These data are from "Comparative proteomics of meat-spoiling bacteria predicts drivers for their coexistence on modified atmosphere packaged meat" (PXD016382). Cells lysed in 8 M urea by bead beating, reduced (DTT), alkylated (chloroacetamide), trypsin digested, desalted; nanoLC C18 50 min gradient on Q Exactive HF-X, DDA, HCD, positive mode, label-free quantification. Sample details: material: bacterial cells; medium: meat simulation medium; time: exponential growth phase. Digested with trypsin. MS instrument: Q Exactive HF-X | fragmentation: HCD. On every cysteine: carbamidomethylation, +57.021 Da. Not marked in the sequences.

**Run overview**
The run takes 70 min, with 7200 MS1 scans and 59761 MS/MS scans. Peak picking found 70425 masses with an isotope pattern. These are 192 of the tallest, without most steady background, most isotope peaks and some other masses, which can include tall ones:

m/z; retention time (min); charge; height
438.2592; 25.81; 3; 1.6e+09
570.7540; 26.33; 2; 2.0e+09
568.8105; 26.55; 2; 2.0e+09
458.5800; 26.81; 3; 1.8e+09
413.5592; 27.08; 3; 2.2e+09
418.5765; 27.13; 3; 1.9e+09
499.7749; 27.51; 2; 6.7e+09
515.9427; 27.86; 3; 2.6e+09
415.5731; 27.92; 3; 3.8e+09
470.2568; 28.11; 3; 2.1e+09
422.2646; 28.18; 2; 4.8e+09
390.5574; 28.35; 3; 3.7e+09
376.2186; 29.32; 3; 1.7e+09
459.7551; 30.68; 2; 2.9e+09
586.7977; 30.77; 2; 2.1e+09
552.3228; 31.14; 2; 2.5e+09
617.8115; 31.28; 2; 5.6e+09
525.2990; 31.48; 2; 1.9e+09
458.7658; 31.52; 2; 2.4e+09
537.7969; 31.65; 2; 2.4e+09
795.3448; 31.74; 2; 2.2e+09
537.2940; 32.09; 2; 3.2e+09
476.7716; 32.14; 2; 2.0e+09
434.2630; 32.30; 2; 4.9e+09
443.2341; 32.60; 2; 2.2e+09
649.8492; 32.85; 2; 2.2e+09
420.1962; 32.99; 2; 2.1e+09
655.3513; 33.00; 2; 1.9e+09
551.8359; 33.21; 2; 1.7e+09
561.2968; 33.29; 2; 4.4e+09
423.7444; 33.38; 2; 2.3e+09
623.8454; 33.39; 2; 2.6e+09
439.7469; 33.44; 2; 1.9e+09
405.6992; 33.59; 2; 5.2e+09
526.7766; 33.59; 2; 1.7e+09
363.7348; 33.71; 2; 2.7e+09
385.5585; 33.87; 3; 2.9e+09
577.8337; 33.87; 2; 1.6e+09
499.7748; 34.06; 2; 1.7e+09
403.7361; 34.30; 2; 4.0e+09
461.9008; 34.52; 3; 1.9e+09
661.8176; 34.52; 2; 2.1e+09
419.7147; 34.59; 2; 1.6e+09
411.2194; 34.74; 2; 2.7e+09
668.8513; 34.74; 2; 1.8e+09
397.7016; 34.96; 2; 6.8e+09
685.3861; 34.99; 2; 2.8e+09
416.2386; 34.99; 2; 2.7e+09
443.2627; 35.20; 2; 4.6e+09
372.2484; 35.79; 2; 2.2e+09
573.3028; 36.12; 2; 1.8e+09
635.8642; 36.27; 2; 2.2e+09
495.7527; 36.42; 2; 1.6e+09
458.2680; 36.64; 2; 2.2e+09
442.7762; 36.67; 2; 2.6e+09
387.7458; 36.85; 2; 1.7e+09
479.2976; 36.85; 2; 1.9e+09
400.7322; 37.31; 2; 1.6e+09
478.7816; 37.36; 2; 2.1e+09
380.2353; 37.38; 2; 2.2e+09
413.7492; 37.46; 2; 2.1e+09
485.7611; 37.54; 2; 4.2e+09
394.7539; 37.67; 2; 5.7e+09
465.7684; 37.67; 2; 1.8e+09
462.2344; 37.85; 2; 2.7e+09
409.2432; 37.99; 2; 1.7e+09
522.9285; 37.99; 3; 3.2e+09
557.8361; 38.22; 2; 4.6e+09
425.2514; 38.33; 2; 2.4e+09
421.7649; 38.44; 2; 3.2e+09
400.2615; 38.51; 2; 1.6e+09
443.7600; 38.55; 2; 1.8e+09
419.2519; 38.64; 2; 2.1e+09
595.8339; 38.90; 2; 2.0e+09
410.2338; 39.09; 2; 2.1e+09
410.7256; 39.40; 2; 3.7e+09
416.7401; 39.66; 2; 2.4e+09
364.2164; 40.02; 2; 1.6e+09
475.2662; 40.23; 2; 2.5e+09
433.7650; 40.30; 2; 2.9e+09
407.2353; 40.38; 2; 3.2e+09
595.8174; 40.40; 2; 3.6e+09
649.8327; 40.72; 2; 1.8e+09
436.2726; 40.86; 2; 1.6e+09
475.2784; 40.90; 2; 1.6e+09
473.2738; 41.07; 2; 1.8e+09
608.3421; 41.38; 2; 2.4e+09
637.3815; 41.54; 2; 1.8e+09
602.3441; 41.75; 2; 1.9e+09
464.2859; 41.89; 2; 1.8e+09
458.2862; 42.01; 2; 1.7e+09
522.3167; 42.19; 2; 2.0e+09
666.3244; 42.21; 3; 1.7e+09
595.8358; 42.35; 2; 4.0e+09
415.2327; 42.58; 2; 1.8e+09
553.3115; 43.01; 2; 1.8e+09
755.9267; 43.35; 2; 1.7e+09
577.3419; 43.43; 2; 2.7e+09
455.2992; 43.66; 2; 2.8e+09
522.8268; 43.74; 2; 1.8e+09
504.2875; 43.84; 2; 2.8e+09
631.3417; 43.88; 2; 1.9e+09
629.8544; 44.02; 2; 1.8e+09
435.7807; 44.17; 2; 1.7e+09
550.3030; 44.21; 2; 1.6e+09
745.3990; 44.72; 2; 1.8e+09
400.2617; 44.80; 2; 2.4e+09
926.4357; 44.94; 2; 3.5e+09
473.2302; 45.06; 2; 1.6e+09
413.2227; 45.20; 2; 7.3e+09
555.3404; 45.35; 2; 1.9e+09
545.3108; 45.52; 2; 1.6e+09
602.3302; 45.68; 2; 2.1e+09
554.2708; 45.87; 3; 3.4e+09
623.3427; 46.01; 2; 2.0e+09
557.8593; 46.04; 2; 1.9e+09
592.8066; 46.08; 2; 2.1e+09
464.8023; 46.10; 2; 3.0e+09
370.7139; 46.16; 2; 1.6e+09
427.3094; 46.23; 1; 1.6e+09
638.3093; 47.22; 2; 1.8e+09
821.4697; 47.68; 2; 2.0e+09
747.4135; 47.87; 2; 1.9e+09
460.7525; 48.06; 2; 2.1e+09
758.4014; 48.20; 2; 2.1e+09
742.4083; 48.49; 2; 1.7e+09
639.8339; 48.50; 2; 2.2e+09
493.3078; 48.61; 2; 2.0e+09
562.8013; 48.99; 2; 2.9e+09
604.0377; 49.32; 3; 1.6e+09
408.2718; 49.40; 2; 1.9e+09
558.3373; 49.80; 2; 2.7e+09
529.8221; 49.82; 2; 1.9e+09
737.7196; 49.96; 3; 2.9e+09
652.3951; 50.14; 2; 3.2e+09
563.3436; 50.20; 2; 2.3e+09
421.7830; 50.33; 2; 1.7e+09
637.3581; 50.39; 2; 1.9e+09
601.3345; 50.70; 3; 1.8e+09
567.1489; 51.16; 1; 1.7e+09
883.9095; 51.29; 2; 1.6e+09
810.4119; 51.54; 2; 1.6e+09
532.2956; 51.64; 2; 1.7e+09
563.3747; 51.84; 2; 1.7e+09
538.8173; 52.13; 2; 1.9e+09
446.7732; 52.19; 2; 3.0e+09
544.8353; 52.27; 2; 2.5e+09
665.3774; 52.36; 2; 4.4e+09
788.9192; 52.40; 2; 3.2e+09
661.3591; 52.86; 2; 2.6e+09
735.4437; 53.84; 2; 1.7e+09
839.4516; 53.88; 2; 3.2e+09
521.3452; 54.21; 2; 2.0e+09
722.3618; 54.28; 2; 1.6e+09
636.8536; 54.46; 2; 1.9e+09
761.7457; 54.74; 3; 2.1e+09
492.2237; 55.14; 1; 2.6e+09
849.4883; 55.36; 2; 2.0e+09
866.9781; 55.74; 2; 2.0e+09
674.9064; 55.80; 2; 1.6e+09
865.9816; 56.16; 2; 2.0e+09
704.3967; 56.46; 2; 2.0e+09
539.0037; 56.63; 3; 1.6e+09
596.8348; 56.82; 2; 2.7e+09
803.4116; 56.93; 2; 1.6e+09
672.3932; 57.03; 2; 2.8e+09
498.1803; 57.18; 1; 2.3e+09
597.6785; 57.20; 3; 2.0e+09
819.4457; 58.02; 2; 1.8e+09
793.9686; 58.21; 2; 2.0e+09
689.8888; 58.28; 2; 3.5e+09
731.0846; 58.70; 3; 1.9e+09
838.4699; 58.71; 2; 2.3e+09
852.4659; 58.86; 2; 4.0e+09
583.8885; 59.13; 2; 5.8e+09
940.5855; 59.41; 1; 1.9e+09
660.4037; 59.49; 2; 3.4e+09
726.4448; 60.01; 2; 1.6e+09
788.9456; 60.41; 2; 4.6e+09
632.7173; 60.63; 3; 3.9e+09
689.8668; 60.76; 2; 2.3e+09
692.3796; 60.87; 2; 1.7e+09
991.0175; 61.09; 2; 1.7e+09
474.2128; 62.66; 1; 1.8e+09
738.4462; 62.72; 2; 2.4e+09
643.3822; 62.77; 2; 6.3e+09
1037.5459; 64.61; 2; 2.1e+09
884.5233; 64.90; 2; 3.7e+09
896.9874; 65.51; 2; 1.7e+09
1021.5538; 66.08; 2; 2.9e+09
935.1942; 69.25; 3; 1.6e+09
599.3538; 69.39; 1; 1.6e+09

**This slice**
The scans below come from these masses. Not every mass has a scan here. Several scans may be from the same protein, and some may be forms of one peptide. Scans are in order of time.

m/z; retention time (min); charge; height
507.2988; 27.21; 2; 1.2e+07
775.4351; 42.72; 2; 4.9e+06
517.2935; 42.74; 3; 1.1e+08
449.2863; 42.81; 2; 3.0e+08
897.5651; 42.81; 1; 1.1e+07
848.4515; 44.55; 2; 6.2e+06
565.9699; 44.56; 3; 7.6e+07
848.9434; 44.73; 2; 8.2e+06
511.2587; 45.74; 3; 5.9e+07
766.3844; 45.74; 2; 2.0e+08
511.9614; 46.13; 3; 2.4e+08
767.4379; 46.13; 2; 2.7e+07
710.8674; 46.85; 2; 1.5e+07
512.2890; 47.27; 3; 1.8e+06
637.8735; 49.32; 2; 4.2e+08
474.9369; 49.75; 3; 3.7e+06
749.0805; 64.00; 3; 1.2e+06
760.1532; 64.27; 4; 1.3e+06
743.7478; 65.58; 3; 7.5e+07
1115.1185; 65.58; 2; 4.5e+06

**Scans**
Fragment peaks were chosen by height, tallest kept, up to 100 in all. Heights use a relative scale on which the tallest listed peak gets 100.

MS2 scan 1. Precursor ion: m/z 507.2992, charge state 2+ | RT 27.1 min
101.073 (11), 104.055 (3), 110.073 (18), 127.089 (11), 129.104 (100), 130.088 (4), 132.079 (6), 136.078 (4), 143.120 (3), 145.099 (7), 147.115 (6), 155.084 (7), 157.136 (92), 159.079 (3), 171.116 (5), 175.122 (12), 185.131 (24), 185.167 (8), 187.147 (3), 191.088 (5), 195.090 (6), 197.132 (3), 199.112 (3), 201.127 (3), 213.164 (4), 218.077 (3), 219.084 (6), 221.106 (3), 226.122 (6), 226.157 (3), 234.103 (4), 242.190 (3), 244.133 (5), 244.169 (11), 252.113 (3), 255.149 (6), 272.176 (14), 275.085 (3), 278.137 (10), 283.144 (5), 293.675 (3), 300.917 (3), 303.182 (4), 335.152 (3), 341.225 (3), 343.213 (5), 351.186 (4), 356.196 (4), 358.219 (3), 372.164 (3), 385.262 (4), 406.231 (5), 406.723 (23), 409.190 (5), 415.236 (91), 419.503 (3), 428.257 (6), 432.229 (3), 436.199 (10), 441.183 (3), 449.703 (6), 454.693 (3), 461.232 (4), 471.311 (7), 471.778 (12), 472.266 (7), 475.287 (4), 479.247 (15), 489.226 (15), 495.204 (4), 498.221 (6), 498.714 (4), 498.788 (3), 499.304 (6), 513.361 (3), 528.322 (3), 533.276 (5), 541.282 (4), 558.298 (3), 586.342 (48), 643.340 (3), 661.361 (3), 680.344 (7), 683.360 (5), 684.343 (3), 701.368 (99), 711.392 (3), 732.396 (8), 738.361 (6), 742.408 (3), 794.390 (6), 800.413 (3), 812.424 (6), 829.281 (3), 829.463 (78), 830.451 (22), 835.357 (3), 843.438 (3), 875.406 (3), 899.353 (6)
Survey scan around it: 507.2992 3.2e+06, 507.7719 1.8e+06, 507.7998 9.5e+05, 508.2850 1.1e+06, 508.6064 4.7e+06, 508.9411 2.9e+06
Possible peptides: {"AIKDSNLPR": "99%"}
From: Aldo/keto reductase (CNY62_03035, A0A1D2L5Q5)
What each peak is:
175.12,y1
272.18,y2
385.26,y3
499.30,y4
586.34,y5
293.68,y5^2
701.37,y6
351.19,y6^2
829.46,y7
415.24,y7^2
471.78,y8^2
185.13,b2
428.26,b4
255.15,y2-NH3
683.36,y6-H2O
684.34,y6-NH3
406.23,y7-H2O^2
406.72,y7-NH3^2
157.14,a2
498.79,precursor-NH3^2
242.19,internal IK
244.13,internal KD

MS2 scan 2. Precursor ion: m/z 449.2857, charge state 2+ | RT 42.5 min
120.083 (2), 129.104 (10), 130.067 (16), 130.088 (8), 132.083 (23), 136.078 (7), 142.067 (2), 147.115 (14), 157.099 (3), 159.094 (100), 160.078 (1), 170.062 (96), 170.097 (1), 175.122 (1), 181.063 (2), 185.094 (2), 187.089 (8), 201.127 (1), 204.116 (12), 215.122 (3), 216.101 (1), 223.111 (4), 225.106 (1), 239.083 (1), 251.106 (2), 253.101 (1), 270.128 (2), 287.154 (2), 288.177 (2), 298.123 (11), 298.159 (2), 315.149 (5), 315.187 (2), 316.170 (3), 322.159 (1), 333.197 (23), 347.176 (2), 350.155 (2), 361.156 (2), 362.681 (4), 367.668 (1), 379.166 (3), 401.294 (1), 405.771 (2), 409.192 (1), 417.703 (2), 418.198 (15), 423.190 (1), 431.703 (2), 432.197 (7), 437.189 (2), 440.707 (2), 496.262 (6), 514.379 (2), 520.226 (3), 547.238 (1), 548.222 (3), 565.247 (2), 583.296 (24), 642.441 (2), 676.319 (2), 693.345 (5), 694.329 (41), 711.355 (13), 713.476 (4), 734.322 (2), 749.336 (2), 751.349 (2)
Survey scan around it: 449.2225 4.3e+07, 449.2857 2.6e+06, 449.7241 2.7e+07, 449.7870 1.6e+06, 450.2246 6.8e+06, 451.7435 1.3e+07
Possible peptides: {"SPAQIILR": "90%"}
From: Aldo/keto reductase (CNY62_03035, A0A1D2L5Q5)
What each peak is:
175.12,y1
401.29,y3
514.38,y4
642.44,y5
713.48,y6
405.77,y7^2
185.09,b2
157.10,a2

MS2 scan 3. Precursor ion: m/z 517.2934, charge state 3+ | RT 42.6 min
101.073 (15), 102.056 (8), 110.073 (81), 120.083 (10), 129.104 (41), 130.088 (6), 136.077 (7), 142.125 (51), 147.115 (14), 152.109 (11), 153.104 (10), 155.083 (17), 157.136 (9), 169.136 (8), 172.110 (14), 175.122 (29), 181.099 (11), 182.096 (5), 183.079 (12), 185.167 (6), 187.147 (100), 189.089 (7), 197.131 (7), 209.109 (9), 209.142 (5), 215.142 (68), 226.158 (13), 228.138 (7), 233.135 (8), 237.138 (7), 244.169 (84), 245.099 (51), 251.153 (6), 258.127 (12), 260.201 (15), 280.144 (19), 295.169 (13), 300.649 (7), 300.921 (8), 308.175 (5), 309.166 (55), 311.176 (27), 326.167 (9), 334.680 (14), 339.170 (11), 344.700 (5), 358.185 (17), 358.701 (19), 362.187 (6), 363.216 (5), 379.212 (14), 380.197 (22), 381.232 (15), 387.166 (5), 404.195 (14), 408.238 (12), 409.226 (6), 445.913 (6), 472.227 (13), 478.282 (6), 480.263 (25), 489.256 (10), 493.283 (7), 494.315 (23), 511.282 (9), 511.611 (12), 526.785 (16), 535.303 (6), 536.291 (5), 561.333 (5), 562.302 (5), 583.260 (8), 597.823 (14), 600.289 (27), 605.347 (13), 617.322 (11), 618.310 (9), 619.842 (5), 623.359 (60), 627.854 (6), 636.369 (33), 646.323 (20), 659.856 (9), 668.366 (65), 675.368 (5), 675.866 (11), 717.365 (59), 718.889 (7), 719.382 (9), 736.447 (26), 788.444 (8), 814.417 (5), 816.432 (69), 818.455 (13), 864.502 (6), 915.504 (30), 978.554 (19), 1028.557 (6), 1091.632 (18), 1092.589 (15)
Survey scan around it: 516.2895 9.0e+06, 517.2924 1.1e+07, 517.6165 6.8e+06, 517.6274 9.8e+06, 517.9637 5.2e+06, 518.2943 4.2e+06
Possible peptides: {"ITPM[Oxidation]INQIELHPK": "99%"}
From: Aldo/keto reductase (CNY62_03035, A0A1D2L5Q5)
What each peak is:
147.12,y1
244.17,y2
381.23,y3
494.32,y4
623.36,y5
736.45,y6
864.50,y7
978.55,y8
1091.63,y9
619.84,y10^2
668.37,y11^2
445.91,y11^3
718.89,y12^2
215.14,b2
814.42,b7
129.10,y1-H2O
130.09,y1-NH3
226.16,y2-H2O
363.22,y3-H2O
605.35,y5-H2O
636.37,y11-CH4SO^2
659.86,y11-NH3^2
197.13,b2-H2O
187.15,a2
511.28,precursor-H2O^3
511.61,precursor-NH3^3
358.19,internal PM[Oxidation]I
362.19,internal ELH-H2O
380.20,internal ELH
472.23,internal PM[Oxidation]IN
493.28,internal IELH
600.29,internal PM[Oxidation]INQ
101.07,Imm-Q
102.06,Imm-E
110.07,Imm-H

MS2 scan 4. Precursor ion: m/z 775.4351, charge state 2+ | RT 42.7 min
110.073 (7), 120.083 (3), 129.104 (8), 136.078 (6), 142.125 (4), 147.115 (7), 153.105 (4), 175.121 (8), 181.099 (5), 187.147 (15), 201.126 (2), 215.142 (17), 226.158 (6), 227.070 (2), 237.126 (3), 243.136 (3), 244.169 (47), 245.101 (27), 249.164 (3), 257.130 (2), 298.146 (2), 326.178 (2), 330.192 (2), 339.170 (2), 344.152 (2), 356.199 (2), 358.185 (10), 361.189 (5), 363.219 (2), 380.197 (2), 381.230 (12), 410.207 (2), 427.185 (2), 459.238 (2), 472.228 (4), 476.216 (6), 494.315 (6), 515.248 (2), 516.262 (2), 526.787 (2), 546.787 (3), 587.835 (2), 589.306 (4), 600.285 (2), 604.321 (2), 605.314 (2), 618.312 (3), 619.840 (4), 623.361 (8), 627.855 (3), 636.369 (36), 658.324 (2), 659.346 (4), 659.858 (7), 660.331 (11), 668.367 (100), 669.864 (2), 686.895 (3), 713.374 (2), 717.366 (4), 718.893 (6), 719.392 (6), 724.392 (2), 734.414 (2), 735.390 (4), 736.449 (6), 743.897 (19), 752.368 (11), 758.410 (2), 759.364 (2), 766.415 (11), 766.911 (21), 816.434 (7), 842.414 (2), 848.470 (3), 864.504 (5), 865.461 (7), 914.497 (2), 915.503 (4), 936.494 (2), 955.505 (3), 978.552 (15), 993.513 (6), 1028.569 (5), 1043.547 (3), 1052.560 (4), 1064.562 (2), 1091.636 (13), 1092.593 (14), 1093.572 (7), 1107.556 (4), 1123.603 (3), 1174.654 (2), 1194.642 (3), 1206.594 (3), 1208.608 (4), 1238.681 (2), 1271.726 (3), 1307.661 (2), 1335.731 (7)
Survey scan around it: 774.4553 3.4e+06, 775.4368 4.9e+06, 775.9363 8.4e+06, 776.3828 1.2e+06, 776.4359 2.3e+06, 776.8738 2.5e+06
The same neutral mass as scan 3, in a different charge state and at about the same time. The peaks in common include scan 3's y5, y6, y7, y8, y9, y10^2, y11^2 and y12^2.
Possible peptides: {"ITPM[Oxidation]INQIELHPK": "99%"}
From: Aldo/keto reductase (CNY62_03035, A0A1D2L5Q5)
What each peak is:
147.12,y1
244.17,y2
381.23,y3
494.32,y4
623.36,y5
736.45,y6
864.50,y7
978.55,y8
1091.64,y9
1238.68,y10
619.84,y10^2
1335.73,y11
668.37,y11^2
718.89,y12^2
215.14,b2
459.24,b4
129.10,y1-H2O
226.16,y2-H2O
363.22,y3-H2O
1271.73,y11-CH4SO
636.37,y11-CH4SO^2
659.86,y11-NH3^2
686.90,y12-CH4SO^2
187.15,a2
243.14,internal IE
245.10,internal PM[Oxidation]
356.20,internal INQ
358.19,internal PM[Oxidation]I
380.20,internal ELH
472.23,internal PM[Oxidation]IN
600.29,internal PM[Oxidation]INQ
713.37,internal PM[Oxidation]INQI
110.07,Imm-H
719.39,y12^2 13C

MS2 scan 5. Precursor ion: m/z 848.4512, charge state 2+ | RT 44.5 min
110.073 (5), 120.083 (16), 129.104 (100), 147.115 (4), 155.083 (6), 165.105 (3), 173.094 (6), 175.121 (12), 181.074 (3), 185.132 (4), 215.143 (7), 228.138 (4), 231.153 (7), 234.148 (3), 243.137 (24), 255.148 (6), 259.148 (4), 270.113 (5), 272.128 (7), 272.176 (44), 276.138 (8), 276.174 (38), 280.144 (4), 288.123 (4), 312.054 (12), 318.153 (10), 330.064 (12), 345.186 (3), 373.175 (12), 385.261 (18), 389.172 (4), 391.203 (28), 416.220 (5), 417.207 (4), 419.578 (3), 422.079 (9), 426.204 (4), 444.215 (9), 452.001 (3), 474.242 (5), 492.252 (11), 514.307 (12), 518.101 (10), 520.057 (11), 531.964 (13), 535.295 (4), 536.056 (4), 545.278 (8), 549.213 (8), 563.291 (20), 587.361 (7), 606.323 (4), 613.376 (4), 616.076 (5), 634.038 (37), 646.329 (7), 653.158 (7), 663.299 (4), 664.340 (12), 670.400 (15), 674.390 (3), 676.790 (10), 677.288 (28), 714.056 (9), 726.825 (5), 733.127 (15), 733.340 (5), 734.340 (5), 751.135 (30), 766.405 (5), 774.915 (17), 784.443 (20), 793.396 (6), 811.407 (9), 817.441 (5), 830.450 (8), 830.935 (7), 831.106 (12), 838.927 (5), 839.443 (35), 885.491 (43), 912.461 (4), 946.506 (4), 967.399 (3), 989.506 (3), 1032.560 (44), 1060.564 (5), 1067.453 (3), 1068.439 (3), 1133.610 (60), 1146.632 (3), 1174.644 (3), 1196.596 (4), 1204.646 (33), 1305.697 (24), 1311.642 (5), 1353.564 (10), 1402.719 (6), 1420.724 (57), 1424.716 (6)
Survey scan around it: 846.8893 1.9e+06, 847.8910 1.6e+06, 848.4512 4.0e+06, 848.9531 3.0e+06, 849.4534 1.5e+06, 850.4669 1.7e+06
Possible peptides: {"FKDTATFTNGVEIPR": "99%"}
From: Aldo/keto reductase (CNY62_03035, A0A1D2L5Q5)
What each peak is:
175.12,y1
272.18,y2
385.26,y3
514.31,y4
613.38,y5
670.40,y6
784.44,y7
885.49,y8
1032.56,y9
1133.61,y10
1204.65,y11
1305.70,y12
1420.72,y13
774.92,y14^2
276.17,b2
391.20,b3
492.25,b4
563.29,b5
664.34,b6
811.41,b7
912.46,b8
1311.64,b12
1424.72,b13
255.15,y2-NH3
1402.72,y13-H2O
766.41,y14-NH3^2
259.15,b2-NH3
474.24,b4-H2O
545.28,b5-H2O
646.33,b6-H2O
793.40,b7-H2O
535.30,a5
839.44,precursor-H2O^2
155.08,internal TA-H2O
173.09,internal TA
215.14,internal EI-CO
243.14,internal EI
270.11,internal DTA-H2O
288.12,internal DTA
389.17,internal DTAT
416.22,internal KDTA
120.08,Imm-F

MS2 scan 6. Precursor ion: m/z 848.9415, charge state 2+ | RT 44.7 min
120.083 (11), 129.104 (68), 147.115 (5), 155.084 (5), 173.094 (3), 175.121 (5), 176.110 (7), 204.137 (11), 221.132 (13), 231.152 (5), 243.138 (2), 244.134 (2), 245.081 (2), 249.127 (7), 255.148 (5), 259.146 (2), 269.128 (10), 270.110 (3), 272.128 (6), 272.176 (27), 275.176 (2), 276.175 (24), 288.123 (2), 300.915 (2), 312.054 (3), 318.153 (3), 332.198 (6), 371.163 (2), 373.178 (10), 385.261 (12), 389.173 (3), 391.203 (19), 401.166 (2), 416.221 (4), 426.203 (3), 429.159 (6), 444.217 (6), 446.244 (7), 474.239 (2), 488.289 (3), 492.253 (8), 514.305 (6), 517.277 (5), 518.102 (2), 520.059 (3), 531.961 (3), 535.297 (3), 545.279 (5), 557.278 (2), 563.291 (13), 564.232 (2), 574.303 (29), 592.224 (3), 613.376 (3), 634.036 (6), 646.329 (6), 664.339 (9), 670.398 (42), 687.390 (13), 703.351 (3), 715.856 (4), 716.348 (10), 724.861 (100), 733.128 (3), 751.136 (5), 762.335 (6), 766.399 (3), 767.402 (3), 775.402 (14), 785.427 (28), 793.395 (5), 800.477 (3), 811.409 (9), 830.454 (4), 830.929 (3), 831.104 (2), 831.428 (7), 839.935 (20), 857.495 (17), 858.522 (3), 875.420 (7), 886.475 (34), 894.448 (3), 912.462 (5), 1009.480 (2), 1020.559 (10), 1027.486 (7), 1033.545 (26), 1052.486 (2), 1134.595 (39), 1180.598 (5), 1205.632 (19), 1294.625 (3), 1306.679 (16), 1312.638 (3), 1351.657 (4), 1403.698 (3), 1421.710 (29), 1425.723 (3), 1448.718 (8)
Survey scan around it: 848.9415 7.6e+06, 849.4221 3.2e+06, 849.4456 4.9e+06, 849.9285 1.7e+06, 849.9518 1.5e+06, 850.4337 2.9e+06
Relative to scan 5, this peptide measures about 0.98 Da heavier. Recurring here: that scan's b7, b8, y1, y2, y3, y4, y5 and y6. Moved by the same mass: scan 5's y7 to 785.43, y8 to 886.48, y9 to 1033.55, y10 to 1134.60, y11 to 1205.63.
Possible peptides: {"FKDTATFTN[Deamidated]GVEIPR": "99%"}
From: Aldo/keto reductase (CNY62_03035, A0A1D2L5Q5)
What each peak is:
175.12,y1
272.18,y2
385.26,y3
514.31,y4
613.38,y5
670.40,y6
785.43,y7
886.48,y8
1033.55,y9
517.28,y9^2
1134.60,y10
1205.63,y11
1306.68,y12
1421.71,y13
775.40,y14^2
276.18,b2
391.20,b3
492.25,b4
563.29,b5
664.34,b6
811.41,b7
912.46,b8
1027.49,b9
255.15,y2-NH3
1403.70,y13-H2O
766.40,y14-H2O^2
259.15,b2-NH3
474.24,b4-H2O
545.28,b5-H2O
646.33,b6-H2O
793.40,b7-H2O
894.45,b8-H2O
1009.48,b9-H2O
535.30,a5
839.94,precursor-H2O^2
155.08,internal TA-H2O
173.09,internal TA
221.13,internal TF-CO
243.14,internal EI
244.13,internal KD
249.13,internal TF
270.11,internal DTA-H2O
272.13,internal N[Deamidated]GV
288.12,internal DTA
373.18,internal TN[Deamidated]GV
389.17,internal DTAT
416.22,internal KDTA
120.08,Imm-F

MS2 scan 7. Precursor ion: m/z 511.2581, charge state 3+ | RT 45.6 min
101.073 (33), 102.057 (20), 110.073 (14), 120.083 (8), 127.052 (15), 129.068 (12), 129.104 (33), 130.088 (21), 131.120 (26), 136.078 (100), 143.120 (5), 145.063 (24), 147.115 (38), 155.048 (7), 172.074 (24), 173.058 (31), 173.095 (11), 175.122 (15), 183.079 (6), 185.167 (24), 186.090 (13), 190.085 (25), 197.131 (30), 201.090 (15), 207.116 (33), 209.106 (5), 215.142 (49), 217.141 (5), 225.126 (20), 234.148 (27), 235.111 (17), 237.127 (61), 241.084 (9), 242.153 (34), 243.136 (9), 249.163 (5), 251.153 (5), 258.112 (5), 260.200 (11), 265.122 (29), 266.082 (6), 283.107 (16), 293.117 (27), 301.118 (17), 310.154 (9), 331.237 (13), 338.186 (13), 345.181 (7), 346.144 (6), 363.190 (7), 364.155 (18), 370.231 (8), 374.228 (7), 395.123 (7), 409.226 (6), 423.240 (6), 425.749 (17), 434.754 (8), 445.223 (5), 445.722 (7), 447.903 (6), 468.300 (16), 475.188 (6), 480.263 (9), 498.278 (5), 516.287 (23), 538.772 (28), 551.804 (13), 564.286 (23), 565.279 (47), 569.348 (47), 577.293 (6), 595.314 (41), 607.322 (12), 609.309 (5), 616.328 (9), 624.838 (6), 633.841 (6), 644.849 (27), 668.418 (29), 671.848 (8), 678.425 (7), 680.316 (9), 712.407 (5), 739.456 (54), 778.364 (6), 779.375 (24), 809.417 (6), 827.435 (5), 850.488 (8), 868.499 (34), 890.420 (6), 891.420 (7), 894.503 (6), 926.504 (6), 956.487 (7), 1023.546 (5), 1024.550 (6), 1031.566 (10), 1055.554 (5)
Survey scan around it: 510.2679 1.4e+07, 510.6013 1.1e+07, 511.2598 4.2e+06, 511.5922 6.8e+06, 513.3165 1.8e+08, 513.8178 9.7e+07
Possible peptides: {"DGQEAYEAVTHALK": "99%"}
From: Aldo/keto reductase (CNY62_03035, A0A1D2L5Q5)
What each peak is:
147.12,y1
260.20,y2
331.24,y3
468.30,y4
569.35,y5
668.42,y6
739.46,y7
370.23,y7^2
868.50,y8
434.75,y8^2
1031.57,y9
516.29,y9^2
551.80,y10^2
616.33,y11^2
173.06,b2
301.12,b3
129.10,y1-H2O
130.09,y1-NH3
850.49,y8-H2O
425.75,y8-H2O^2
607.32,y11-H2O^2
671.85,y12-NH3^2
155.05,b2-H2O
283.11,b3-H2O
145.06,a2
310.15,internal THA
338.19,internal VTH
346.14,internal EAY-H2O
364.16,internal EAY
409.23,internal AVTH
423.24,internal THAL
101.07,Imm-Q
102.06,Imm-E
110.07,Imm-H
136.08,Imm-Y

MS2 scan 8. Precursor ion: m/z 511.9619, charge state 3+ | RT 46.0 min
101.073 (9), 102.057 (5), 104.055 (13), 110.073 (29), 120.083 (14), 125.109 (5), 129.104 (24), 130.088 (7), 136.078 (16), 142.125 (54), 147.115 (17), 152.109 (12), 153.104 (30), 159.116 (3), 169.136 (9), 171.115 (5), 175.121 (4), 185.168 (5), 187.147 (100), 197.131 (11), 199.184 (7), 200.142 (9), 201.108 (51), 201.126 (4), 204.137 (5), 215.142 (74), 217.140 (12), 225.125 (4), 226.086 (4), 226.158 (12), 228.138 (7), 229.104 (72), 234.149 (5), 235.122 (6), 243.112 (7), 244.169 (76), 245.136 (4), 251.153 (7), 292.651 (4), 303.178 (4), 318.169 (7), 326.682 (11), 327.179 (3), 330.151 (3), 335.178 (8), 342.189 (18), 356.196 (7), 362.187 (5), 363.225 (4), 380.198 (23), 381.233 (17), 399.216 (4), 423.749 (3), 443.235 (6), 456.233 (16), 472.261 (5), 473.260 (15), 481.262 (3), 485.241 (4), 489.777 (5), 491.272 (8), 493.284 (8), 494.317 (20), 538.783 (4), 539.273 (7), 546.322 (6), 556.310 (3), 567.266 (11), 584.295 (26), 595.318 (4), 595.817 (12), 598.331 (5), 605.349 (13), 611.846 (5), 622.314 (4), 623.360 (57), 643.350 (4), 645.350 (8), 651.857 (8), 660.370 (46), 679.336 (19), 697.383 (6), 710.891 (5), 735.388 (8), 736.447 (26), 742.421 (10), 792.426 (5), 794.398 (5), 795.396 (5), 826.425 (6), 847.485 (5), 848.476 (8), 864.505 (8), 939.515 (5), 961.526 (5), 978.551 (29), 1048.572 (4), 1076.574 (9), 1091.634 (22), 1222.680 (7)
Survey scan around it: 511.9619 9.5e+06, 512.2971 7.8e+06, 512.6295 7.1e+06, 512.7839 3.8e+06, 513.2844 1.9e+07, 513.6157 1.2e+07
Against scan 4, the neutral mass is about 15.99 Da lighter. Recurring here: that scan's y2, y3, y4, y5, y6, y7, y8 and y9. Shifted by that mass, divided by the ion's charge: scan 4's b4 to 443.24, y10 to 1222.68, y10^2 to 611.85, y11^2 to 660.37, y12^2 to 710.89.
Possible peptides: {"ITPMINQIELHPK": "99%"}
From: Aldo/keto reductase (CNY62_03035, A0A1D2L5Q5)
What each peak is:
147.12,y1
244.17,y2
381.23,y3
494.32,y4
623.36,y5
736.45,y6
864.51,y7
978.55,y8
489.78,y8^2
1091.63,y9
546.32,y9^2
1222.68,y10
611.85,y10^2
660.37,y11^2
710.89,y12^2
215.14,b2
443.24,b4
129.10,y1-H2O
130.09,y1-NH3
226.16,y2-H2O
605.35,y5-H2O
303.18,y5-H2O^2
847.49,y7-NH3
423.75,y7-H2O^2
961.53,y8-NH3
481.26,y8-NH3^2
651.86,y11-NH3^2
197.13,b2-H2O
187.15,a2
200.14,internal IN-CO
201.11,internal PM-CO
217.14,internal MI-CO
228.14,internal IN
229.10,internal PM
235.12,internal HP
243.11,internal NQ
245.14,internal MI
251.15,internal LH
330.15,internal TPM
342.19,internal PMI
356.20,internal INQ
362.19,internal ELH-H2O
380.20,internal ELH
456.23,internal PMIN
485.24,internal NQIE
493.28,internal IELH
584.30,internal PMINQ
697.38,internal PMINQI
101.07,Imm-Q
102.06,Imm-E
104.06,Imm-M
110.07,Imm-H
Apparently also in the isolation window: SKQEIGVIGMGVMGK/3 at m/z 511.95, with y2 204.14, y3 335.18, y5 491.27, y6 622.31, b6 643.35, y7 679.34, b7 742.42, y8 792.43

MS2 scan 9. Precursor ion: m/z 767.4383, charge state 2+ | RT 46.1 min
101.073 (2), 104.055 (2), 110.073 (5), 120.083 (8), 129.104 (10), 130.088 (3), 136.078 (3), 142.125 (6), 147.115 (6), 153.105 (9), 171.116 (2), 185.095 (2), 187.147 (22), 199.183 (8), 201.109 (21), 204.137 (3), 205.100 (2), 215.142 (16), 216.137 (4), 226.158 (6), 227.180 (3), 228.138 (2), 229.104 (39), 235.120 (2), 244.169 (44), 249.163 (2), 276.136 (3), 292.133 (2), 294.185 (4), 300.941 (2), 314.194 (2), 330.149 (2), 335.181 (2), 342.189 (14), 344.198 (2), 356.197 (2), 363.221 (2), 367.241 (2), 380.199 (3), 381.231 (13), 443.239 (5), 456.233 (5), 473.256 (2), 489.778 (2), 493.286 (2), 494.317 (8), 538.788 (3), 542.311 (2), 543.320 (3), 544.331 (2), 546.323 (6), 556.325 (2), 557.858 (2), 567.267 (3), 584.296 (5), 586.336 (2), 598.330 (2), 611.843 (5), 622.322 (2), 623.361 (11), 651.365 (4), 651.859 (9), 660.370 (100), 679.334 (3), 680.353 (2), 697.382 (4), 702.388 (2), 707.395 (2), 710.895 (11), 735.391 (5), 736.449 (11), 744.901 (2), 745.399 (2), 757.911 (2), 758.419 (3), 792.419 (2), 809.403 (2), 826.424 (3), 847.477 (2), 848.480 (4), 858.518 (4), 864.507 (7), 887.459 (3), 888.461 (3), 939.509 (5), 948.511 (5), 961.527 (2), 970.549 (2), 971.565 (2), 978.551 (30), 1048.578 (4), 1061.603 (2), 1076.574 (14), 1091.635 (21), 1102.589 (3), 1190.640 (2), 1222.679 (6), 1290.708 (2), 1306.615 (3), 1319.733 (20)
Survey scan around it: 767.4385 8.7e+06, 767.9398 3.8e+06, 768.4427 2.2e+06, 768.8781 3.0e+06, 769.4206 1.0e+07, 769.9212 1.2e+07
The same neutral mass as scan 8, at another charge and at about the same time. Shared peaks include that scan's y8, y8^2, y9, y9^2, y10, y10^2, y11^2 and y12^2.
Possible peptides: {"ITPMINQIELHPK": "99%"}
From: Aldo/keto reductase (CNY62_03035, A0A1D2L5Q5)
What each peak is:
147.12,y1
244.17,y2
381.23,y3
494.32,y4
623.36,y5
736.45,y6
864.51,y7
978.55,y8
489.78,y8^2
1091.64,y9
546.32,y9^2
1222.68,y10
611.84,y10^2
1319.73,y11
660.37,y11^2
710.90,y12^2
215.14,b2
443.24,b4
556.33,b5
1290.71,b11
129.10,y1-H2O
130.09,y1-NH3
226.16,y2-H2O
363.22,y3-H2O
847.48,y7-NH3
961.53,y8-NH3
651.37,y11-H2O^2
651.86,y11-NH3^2
702.39,y12-NH3^2
294.19,b3-H2O
187.15,a2
201.11,internal PM-CO
228.14,internal IN
229.10,internal PM
235.12,internal HP
342.19,internal PMI
356.20,internal INQ
380.20,internal ELH
456.23,internal PMIN
493.29,internal IELH
584.30,internal PMINQ
697.38,internal PMINQI
101.07,Imm-Q
104.06,Imm-M
110.07,Imm-H

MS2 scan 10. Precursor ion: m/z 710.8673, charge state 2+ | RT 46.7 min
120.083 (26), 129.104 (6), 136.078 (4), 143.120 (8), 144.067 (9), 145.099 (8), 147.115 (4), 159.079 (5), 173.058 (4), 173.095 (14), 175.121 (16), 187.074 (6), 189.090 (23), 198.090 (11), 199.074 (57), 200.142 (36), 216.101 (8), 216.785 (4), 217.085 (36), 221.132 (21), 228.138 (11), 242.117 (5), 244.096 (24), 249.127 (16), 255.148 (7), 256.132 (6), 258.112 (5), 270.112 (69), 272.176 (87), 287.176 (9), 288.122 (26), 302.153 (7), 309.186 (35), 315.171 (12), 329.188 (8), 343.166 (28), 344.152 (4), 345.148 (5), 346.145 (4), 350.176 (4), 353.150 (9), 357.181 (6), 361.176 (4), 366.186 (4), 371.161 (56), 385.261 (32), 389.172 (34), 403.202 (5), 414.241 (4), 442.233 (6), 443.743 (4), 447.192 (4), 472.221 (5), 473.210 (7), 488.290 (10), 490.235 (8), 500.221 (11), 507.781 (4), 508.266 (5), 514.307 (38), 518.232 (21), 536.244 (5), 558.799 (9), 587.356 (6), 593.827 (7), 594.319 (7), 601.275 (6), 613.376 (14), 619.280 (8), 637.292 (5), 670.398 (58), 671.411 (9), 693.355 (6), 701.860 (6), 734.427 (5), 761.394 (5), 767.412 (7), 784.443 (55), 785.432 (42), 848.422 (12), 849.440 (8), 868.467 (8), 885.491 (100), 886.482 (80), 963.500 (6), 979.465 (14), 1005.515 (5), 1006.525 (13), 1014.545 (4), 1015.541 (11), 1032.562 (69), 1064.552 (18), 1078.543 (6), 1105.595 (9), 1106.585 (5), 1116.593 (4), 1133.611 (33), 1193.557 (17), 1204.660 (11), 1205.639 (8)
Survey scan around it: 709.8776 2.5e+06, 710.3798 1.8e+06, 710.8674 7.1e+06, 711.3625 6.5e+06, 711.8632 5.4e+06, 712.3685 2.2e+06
Compared with scan 5, the neutral mass is about 275.17 Da lighter. Recurring here: scan 5's y4, y5, y6, y7, y8, y9, y10 and y11. Moved by the same mass: that scan's b4 to 217.09 (b2 here), b5 to 288.12 (b3 here), b6 to 389.17 (b4 here), b7 to 536.24 (b5 here), b8 to 637.29 (b6 here).
Possible peptides: {"DTATFTNGVEIPR": "99%"}
From: Aldo/keto reductase (CNY62_03035, A0A1D2L5Q5)
What each peak is:
175.12,y1
272.18,y2
385.26,y3
514.31,y4
613.38,y5
670.40,y6
784.44,y7
885.49,y8
1032.56,y9
1133.61,y10
1204.66,y11
217.09,b2
288.12,b3
389.17,b4
536.24,b5
637.29,b6
255.15,y2-NH3
767.41,y7-NH3
868.47,y8-NH3
1014.55,y9-H2O
1015.54,y9-NH3
507.78,y9-H2O^2
508.27,y9-NH3^2
1116.59,y10-NH3
558.80,y10-NH3^2
593.83,y11-H2O^2
594.32,y11-NH3^2
199.07,b2-H2O
270.11,b3-H2O
371.16,b4-H2O
518.23,b5-H2O
619.28,b6-H2O
189.09,a2
361.18,a4
701.86,precursor-H2O^2
145.10,internal TA-CO
173.10,internal TA
221.13,internal TF-CO
249.13,internal TF
350.18,internal TFT
120.08,Imm-F
Apparently also in the isolation window: GSAVVGDMSGGLLQK/2 at m/z 709.88, with y1 147.12, b3 216.10, b4 315.17, b5 414.24, y10 1005.52

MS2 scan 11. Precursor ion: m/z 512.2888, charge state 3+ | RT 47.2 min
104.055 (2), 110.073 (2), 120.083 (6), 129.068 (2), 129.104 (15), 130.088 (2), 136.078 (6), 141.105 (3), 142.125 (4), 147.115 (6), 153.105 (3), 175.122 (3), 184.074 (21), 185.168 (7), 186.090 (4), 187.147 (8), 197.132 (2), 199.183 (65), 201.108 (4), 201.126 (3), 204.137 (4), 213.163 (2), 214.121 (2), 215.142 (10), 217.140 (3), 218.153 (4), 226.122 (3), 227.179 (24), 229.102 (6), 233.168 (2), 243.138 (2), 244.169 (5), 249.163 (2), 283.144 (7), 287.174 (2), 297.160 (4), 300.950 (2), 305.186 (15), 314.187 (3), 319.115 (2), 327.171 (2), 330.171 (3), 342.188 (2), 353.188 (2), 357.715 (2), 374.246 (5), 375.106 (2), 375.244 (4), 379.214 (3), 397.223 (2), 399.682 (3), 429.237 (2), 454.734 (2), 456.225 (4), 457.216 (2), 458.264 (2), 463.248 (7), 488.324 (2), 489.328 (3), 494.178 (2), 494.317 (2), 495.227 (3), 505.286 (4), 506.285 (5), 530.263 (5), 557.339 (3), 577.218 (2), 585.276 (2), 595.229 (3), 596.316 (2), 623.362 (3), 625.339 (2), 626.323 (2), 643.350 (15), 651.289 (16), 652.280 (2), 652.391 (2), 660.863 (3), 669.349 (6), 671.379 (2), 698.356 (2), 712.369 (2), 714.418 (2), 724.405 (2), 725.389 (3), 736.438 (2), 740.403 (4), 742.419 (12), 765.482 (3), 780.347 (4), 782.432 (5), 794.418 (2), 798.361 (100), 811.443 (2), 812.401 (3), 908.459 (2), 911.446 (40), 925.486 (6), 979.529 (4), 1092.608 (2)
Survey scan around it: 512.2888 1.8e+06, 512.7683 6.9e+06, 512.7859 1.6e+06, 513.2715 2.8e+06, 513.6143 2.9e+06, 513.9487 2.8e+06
Compared with scan 8, the neutral mass is about 0.98 Da heavier. Shared peaks include that scan's b2, y1, y2, y4, y5 and y6. Shifted by that mass, divided by the ion's charge: scan 8's y8 to 979.53, y9 to 1092.61, y11^2 to 660.86.
Possible peptides: {"ITPMIN[Deamidated]QIELHPK": "80%", "ITPMINQ[Deamidated]IELHPK": "10%"}
From: Aldo/keto reductase (CNY62_03035, A0A1D2L5Q5)
What each peak is (best match):
147.12,y1
244.17,y2
494.32,y4
623.36,y5
736.44,y6
979.53,y8
1092.61,y9
660.86,y11^2
215.14,b2
129.10,y1-H2O
130.09,y1-NH3
197.13,b2-H2O
187.15,a2
506.29,precursor-H2O^3
104.06,Imm-M
110.07,Imm-H

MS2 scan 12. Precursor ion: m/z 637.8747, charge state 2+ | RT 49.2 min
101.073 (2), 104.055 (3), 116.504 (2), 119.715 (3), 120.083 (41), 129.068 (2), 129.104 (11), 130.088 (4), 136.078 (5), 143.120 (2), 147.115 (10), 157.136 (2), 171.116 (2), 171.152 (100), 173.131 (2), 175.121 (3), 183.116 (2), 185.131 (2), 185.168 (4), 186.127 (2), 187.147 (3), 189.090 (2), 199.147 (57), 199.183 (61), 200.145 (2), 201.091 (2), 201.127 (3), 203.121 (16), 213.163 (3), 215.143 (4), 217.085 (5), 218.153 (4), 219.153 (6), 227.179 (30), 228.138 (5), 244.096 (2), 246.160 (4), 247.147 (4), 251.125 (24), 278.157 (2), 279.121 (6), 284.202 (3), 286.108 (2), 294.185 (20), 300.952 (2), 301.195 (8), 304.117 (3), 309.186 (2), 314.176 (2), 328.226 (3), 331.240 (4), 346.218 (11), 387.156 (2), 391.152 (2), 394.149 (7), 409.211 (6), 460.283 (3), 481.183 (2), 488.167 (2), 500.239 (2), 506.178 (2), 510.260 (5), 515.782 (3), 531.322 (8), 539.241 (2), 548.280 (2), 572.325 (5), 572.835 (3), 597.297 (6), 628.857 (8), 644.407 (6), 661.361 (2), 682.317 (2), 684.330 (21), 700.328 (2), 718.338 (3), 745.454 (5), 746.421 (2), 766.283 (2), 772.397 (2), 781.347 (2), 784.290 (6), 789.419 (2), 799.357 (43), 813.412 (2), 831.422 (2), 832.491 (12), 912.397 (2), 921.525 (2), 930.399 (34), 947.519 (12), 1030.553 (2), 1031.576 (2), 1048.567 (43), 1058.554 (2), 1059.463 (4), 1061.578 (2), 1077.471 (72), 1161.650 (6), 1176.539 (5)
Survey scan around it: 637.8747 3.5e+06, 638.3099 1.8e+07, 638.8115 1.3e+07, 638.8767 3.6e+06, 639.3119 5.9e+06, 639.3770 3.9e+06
Possible peptides: {"ILTDSTIAEIAK": "99%"}
From: Aldo/keto reductase (CNY62_03035, A0A1D2L5Q5)
What each peak is:
147.12,y1
218.15,y2
331.24,y3
460.28,y4
531.32,y5
644.41,y6
745.45,y7
832.49,y8
947.52,y9
1048.57,y10
1161.65,y11
227.18,b2
328.23,b3
129.10,y1-H2O
130.09,y1-NH3
201.13,y2-NH3
1030.55,y10-H2O
515.78,y10-H2O^2
572.33,y11-H2O^2
199.18,a2
286.11,internal TDS-H2O
304.12,internal TDS
314.18,internal IAE
Apparently also in the isolation window: VVFMDSSTDFK/2 at m/z 638.31, with b2 199.15, y2 294.19, b3 346.22, y3 409.21, y4 510.26, y5 597.30, y6 684.33, y7 799.36, y8 930.40, y9 1077.47, y10 1176.54

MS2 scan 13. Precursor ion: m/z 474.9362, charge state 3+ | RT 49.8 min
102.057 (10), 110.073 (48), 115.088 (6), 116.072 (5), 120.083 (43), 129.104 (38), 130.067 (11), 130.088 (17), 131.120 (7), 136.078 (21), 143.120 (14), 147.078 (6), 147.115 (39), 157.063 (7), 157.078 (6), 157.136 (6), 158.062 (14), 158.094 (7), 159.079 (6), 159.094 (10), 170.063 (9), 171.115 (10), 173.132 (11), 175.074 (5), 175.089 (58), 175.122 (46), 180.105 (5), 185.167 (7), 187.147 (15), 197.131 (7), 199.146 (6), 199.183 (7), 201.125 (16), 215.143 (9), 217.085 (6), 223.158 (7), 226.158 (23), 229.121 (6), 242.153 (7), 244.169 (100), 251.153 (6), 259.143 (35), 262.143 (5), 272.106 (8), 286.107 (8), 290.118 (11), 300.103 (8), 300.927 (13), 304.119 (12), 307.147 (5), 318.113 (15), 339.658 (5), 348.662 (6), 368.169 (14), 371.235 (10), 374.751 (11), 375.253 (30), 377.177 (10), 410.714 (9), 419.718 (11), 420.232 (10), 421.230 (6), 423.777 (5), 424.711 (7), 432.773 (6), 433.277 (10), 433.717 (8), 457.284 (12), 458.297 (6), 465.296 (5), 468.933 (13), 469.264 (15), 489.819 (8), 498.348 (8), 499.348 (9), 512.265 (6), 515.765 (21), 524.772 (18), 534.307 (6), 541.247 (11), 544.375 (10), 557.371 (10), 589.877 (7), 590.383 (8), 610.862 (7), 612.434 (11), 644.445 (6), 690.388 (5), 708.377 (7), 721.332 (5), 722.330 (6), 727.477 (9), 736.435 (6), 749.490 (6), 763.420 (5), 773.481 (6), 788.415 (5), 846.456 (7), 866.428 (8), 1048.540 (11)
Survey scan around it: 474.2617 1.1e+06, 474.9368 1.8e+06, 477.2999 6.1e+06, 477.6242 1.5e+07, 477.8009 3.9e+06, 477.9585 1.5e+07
Possible peptides: {"W[Oxidation]DLQHGIVTIPK": "90%"}
From: Aldo/keto reductase (CNY62_03035, A0A1D2L5Q5)
What each peak is:
147.12,y1
244.17,y2
458.30,y4
557.37,y5
727.48,y7
432.77,y8^2
610.86,y11^2
318.11,b2
348.66,b5^2
377.18,b6^2
866.43,b7
433.72,b7^2
129.10,y1-H2O
130.09,y1-NH3
226.16,y2-H2O
300.10,b2-H2O
541.25,b4-H2O
339.66,b5-H2O^2
368.17,b6-H2O^2
424.71,b7-H2O^2
1048.54,b9-H2O
524.77,b9-H2O^2
175.09,a1
290.12,a2
468.93,precursor-H2O^3
469.26,precursor-NH3^3
371.24,internal GIVT
110.07,Imm-H
159.09,Imm-W

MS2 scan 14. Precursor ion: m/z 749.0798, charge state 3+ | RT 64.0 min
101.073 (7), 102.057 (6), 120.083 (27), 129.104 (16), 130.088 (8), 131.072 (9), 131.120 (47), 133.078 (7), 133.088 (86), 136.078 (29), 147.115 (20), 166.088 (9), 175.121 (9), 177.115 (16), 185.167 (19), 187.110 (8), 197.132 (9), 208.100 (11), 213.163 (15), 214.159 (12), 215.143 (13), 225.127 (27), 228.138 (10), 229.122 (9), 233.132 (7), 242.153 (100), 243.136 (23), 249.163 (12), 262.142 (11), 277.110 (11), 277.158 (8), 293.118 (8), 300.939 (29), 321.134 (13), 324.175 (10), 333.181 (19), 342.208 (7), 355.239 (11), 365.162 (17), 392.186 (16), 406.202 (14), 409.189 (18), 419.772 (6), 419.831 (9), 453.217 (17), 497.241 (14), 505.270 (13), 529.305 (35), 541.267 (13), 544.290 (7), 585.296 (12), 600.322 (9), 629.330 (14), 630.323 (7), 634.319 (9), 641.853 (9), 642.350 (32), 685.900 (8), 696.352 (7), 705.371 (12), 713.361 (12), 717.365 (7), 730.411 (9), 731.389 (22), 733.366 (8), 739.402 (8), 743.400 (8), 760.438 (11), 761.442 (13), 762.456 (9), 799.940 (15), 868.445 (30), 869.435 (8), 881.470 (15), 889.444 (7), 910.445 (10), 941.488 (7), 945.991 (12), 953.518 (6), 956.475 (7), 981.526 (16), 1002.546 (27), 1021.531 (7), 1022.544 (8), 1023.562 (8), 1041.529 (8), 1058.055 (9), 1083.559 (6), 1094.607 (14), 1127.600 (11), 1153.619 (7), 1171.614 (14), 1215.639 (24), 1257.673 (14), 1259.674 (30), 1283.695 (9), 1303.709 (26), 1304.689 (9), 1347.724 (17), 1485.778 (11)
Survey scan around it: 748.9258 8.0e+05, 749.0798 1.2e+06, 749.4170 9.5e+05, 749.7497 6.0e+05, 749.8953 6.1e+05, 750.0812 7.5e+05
Possible peptides: {"LQLEYIDLYLIHW[Oxidation]PVADK": "75%"}
From: Aldo/keto reductase (CNY62_03035, A0A1D2L5Q5), if the peptide is right
What each peak is:
147.12,y1
262.14,y2
333.18,y3
529.31,y5
731.39,y6
868.45,y7
981.53,y8
1094.61,y9
1257.67,y10
629.33,y10^2
1485.78,y12
743.40,y12^2
799.94,y13^2
881.47,y14^2
945.99,y15^2
1002.55,y16^2
242.15,b2
355.24,b3
760.44,b6
129.10,y1-H2O
130.09,y1-NH3
713.36,y6-H2O
1058.06,y17-NH3^2
225.13,b2-NH3
630.32,b5-NH3
1041.53,b17-NH3^2
214.16,a2
342.21,internal IDL
392.19,internal YID
406.20,internal LEY
505.27,internal YIDL
101.07,Imm-Q
102.06,Imm-E
136.08,Imm-Y

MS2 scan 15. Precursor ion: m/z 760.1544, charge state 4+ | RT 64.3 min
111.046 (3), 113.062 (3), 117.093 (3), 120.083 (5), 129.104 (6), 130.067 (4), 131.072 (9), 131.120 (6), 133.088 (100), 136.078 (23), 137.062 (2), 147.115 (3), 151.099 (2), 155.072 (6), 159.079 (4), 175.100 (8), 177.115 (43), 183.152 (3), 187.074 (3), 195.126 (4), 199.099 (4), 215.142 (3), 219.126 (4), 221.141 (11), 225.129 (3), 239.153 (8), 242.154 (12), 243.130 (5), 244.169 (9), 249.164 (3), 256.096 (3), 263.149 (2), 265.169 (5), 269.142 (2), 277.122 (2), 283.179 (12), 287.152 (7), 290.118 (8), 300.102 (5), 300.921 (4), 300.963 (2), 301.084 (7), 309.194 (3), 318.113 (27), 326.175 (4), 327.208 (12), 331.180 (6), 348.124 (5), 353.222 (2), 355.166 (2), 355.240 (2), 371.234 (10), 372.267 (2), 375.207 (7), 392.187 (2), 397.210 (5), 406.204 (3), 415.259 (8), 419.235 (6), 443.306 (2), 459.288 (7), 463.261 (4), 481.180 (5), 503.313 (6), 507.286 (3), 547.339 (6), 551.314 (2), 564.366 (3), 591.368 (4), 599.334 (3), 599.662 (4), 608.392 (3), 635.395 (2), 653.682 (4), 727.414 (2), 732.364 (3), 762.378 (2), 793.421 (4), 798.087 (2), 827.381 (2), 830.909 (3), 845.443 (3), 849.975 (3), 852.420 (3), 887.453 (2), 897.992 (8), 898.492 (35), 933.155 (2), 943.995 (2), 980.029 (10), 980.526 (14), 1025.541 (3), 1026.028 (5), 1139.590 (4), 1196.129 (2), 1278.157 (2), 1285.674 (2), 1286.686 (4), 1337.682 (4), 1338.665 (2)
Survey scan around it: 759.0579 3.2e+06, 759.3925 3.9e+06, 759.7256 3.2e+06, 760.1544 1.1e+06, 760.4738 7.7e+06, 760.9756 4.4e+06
Possible peptides: {"LQLEYIDLYLIHWPVADKYSDTWR": "90%"}
From: Aldo/keto reductase (CNY62_03035, A0A1D2L5Q5)
What each peak is:
827.38,y6
762.38,y12^2
830.91,y13^2
887.45,y14^2
944.00,y15^2
1139.59,y18^2
1196.13,y19^2
242.15,b2
355.24,b3
225.13,b2-NH3
136.08,Imm-Y

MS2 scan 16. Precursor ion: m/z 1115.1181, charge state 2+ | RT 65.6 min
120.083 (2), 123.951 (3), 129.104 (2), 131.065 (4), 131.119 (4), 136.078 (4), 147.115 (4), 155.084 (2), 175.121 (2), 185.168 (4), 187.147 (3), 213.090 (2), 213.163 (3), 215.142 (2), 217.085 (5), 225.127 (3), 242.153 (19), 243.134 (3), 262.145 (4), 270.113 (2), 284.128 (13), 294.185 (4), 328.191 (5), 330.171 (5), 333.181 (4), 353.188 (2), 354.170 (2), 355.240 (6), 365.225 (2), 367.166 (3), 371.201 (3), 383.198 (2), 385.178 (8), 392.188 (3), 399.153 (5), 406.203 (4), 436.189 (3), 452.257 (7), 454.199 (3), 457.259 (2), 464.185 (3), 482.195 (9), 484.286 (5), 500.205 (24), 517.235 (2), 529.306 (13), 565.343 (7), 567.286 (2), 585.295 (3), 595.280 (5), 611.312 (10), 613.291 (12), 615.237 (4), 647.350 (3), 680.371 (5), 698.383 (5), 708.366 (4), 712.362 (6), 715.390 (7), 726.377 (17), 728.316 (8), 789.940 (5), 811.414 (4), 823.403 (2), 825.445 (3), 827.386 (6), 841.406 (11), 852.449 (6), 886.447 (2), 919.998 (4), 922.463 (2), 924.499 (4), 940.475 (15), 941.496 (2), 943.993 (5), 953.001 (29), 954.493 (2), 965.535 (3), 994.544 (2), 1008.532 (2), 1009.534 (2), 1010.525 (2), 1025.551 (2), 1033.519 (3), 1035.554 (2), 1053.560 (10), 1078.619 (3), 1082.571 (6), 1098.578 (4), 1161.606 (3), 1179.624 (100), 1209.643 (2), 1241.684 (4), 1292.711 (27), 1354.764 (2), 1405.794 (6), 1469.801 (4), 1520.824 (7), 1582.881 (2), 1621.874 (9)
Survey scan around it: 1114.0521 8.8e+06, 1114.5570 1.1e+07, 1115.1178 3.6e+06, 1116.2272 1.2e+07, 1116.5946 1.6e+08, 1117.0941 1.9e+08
Possible peptides: {"LQLEYIDLYLIHWPVADK": "99%"}
From: Aldo/keto reductase (CNY62_03035, A0A1D2L5Q5)
What each peak is:
147.12,y1
262.15,y2
333.18,y3
529.31,y5
715.39,y6
852.45,y7
965.54,y8
1078.62,y9
1241.68,y10
1354.76,y11
1469.80,y12
1582.88,y13
994.54,y16^2
242.15,b2
355.24,b3
484.29,b4
647.35,b5
129.10,y1-H2O
225.13,b2-NH3
136.08,Imm-Y

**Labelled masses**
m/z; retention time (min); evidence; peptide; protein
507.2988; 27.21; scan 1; AIKDSNLPR; Aldo/keto reductase (A0A1D2L5Q5)
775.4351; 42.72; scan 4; ITPM[Oxidation]INQIELHPK; Aldo/keto reductase (A0A1D2L5Q5)
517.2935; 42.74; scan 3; ITPM[Oxidation]INQIELHPK; Aldo/keto reductase (A0A1D2L5Q5)
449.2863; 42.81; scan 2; SPAQIILR; Aldo/keto reductase (A0A1D2L5Q5)
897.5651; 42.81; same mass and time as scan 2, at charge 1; SPAQIILR; Aldo/keto reductase (A0A1D2L5Q5)
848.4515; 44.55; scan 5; FKDTATFTNGVEIPR; Aldo/keto reductase (A0A1D2L5Q5)
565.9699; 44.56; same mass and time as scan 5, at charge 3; FKDTATFTNGVEIPR; Aldo/keto reductase (A0A1D2L5Q5)
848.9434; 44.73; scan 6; FKDTATFTN[Deamidated]GVEIPR; Aldo/keto reductase (A0A1D2L5Q5)
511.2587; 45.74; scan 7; DGQEAYEAVTHALK; Aldo/keto reductase (A0A1D2L5Q5)
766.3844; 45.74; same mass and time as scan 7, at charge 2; DGQEAYEAVTHALK; Aldo/keto reductase (A0A1D2L5Q5)
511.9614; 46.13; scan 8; ITPMINQIELHPK; Aldo/keto reductase (A0A1D2L5Q5)
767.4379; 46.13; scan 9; ITPMINQIELHPK; Aldo/keto reductase (A0A1D2L5Q5)
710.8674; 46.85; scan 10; DTATFTNGVEIPR; Aldo/keto reductase (A0A1D2L5Q5)
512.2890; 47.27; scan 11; ITPMIN[Deamidated]QIELHPK (site uncertain); Aldo/keto reductase (A0A1D2L5Q5)
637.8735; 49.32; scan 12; ILTDSTIAEIAK; Aldo/keto reductase (A0A1D2L5Q5)
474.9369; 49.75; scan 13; W[Oxidation]DLQHGIVTIPK; Aldo/keto reductase (A0A1D2L5Q5)
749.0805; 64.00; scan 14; LQLEYIDLYLIHW[Oxidation]PVADK (uncertain); Aldo/keto reductase (A0A1D2L5Q5), if the peptide is right
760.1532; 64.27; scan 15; LQLEYIDLYLIHWPVADKYSDTWR; Aldo/keto reductase (A0A1D2L5Q5)
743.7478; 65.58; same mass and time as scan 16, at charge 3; LQLEYIDLYLIHWPVADK; Aldo/keto reductase (A0A1D2L5Q5)
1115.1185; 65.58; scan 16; LQLEYIDLYLIHWPVADK; Aldo/keto reductase (A0A1D2L5Q5)

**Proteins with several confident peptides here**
- Scans 1, 2, 3, 4, 5, 6, 7, 8, 9, 10, 11, 12, 13, 15 and 16: 10 peptides of Aldo/keto reductase (CNY62_03035, A0A1D2L5Q5). These scans cover residues 3-17, 27-40, 61-69, 99-122, 155-167, 195-206 and 211-230 of its 274 residues. Scan 14 may belong here too.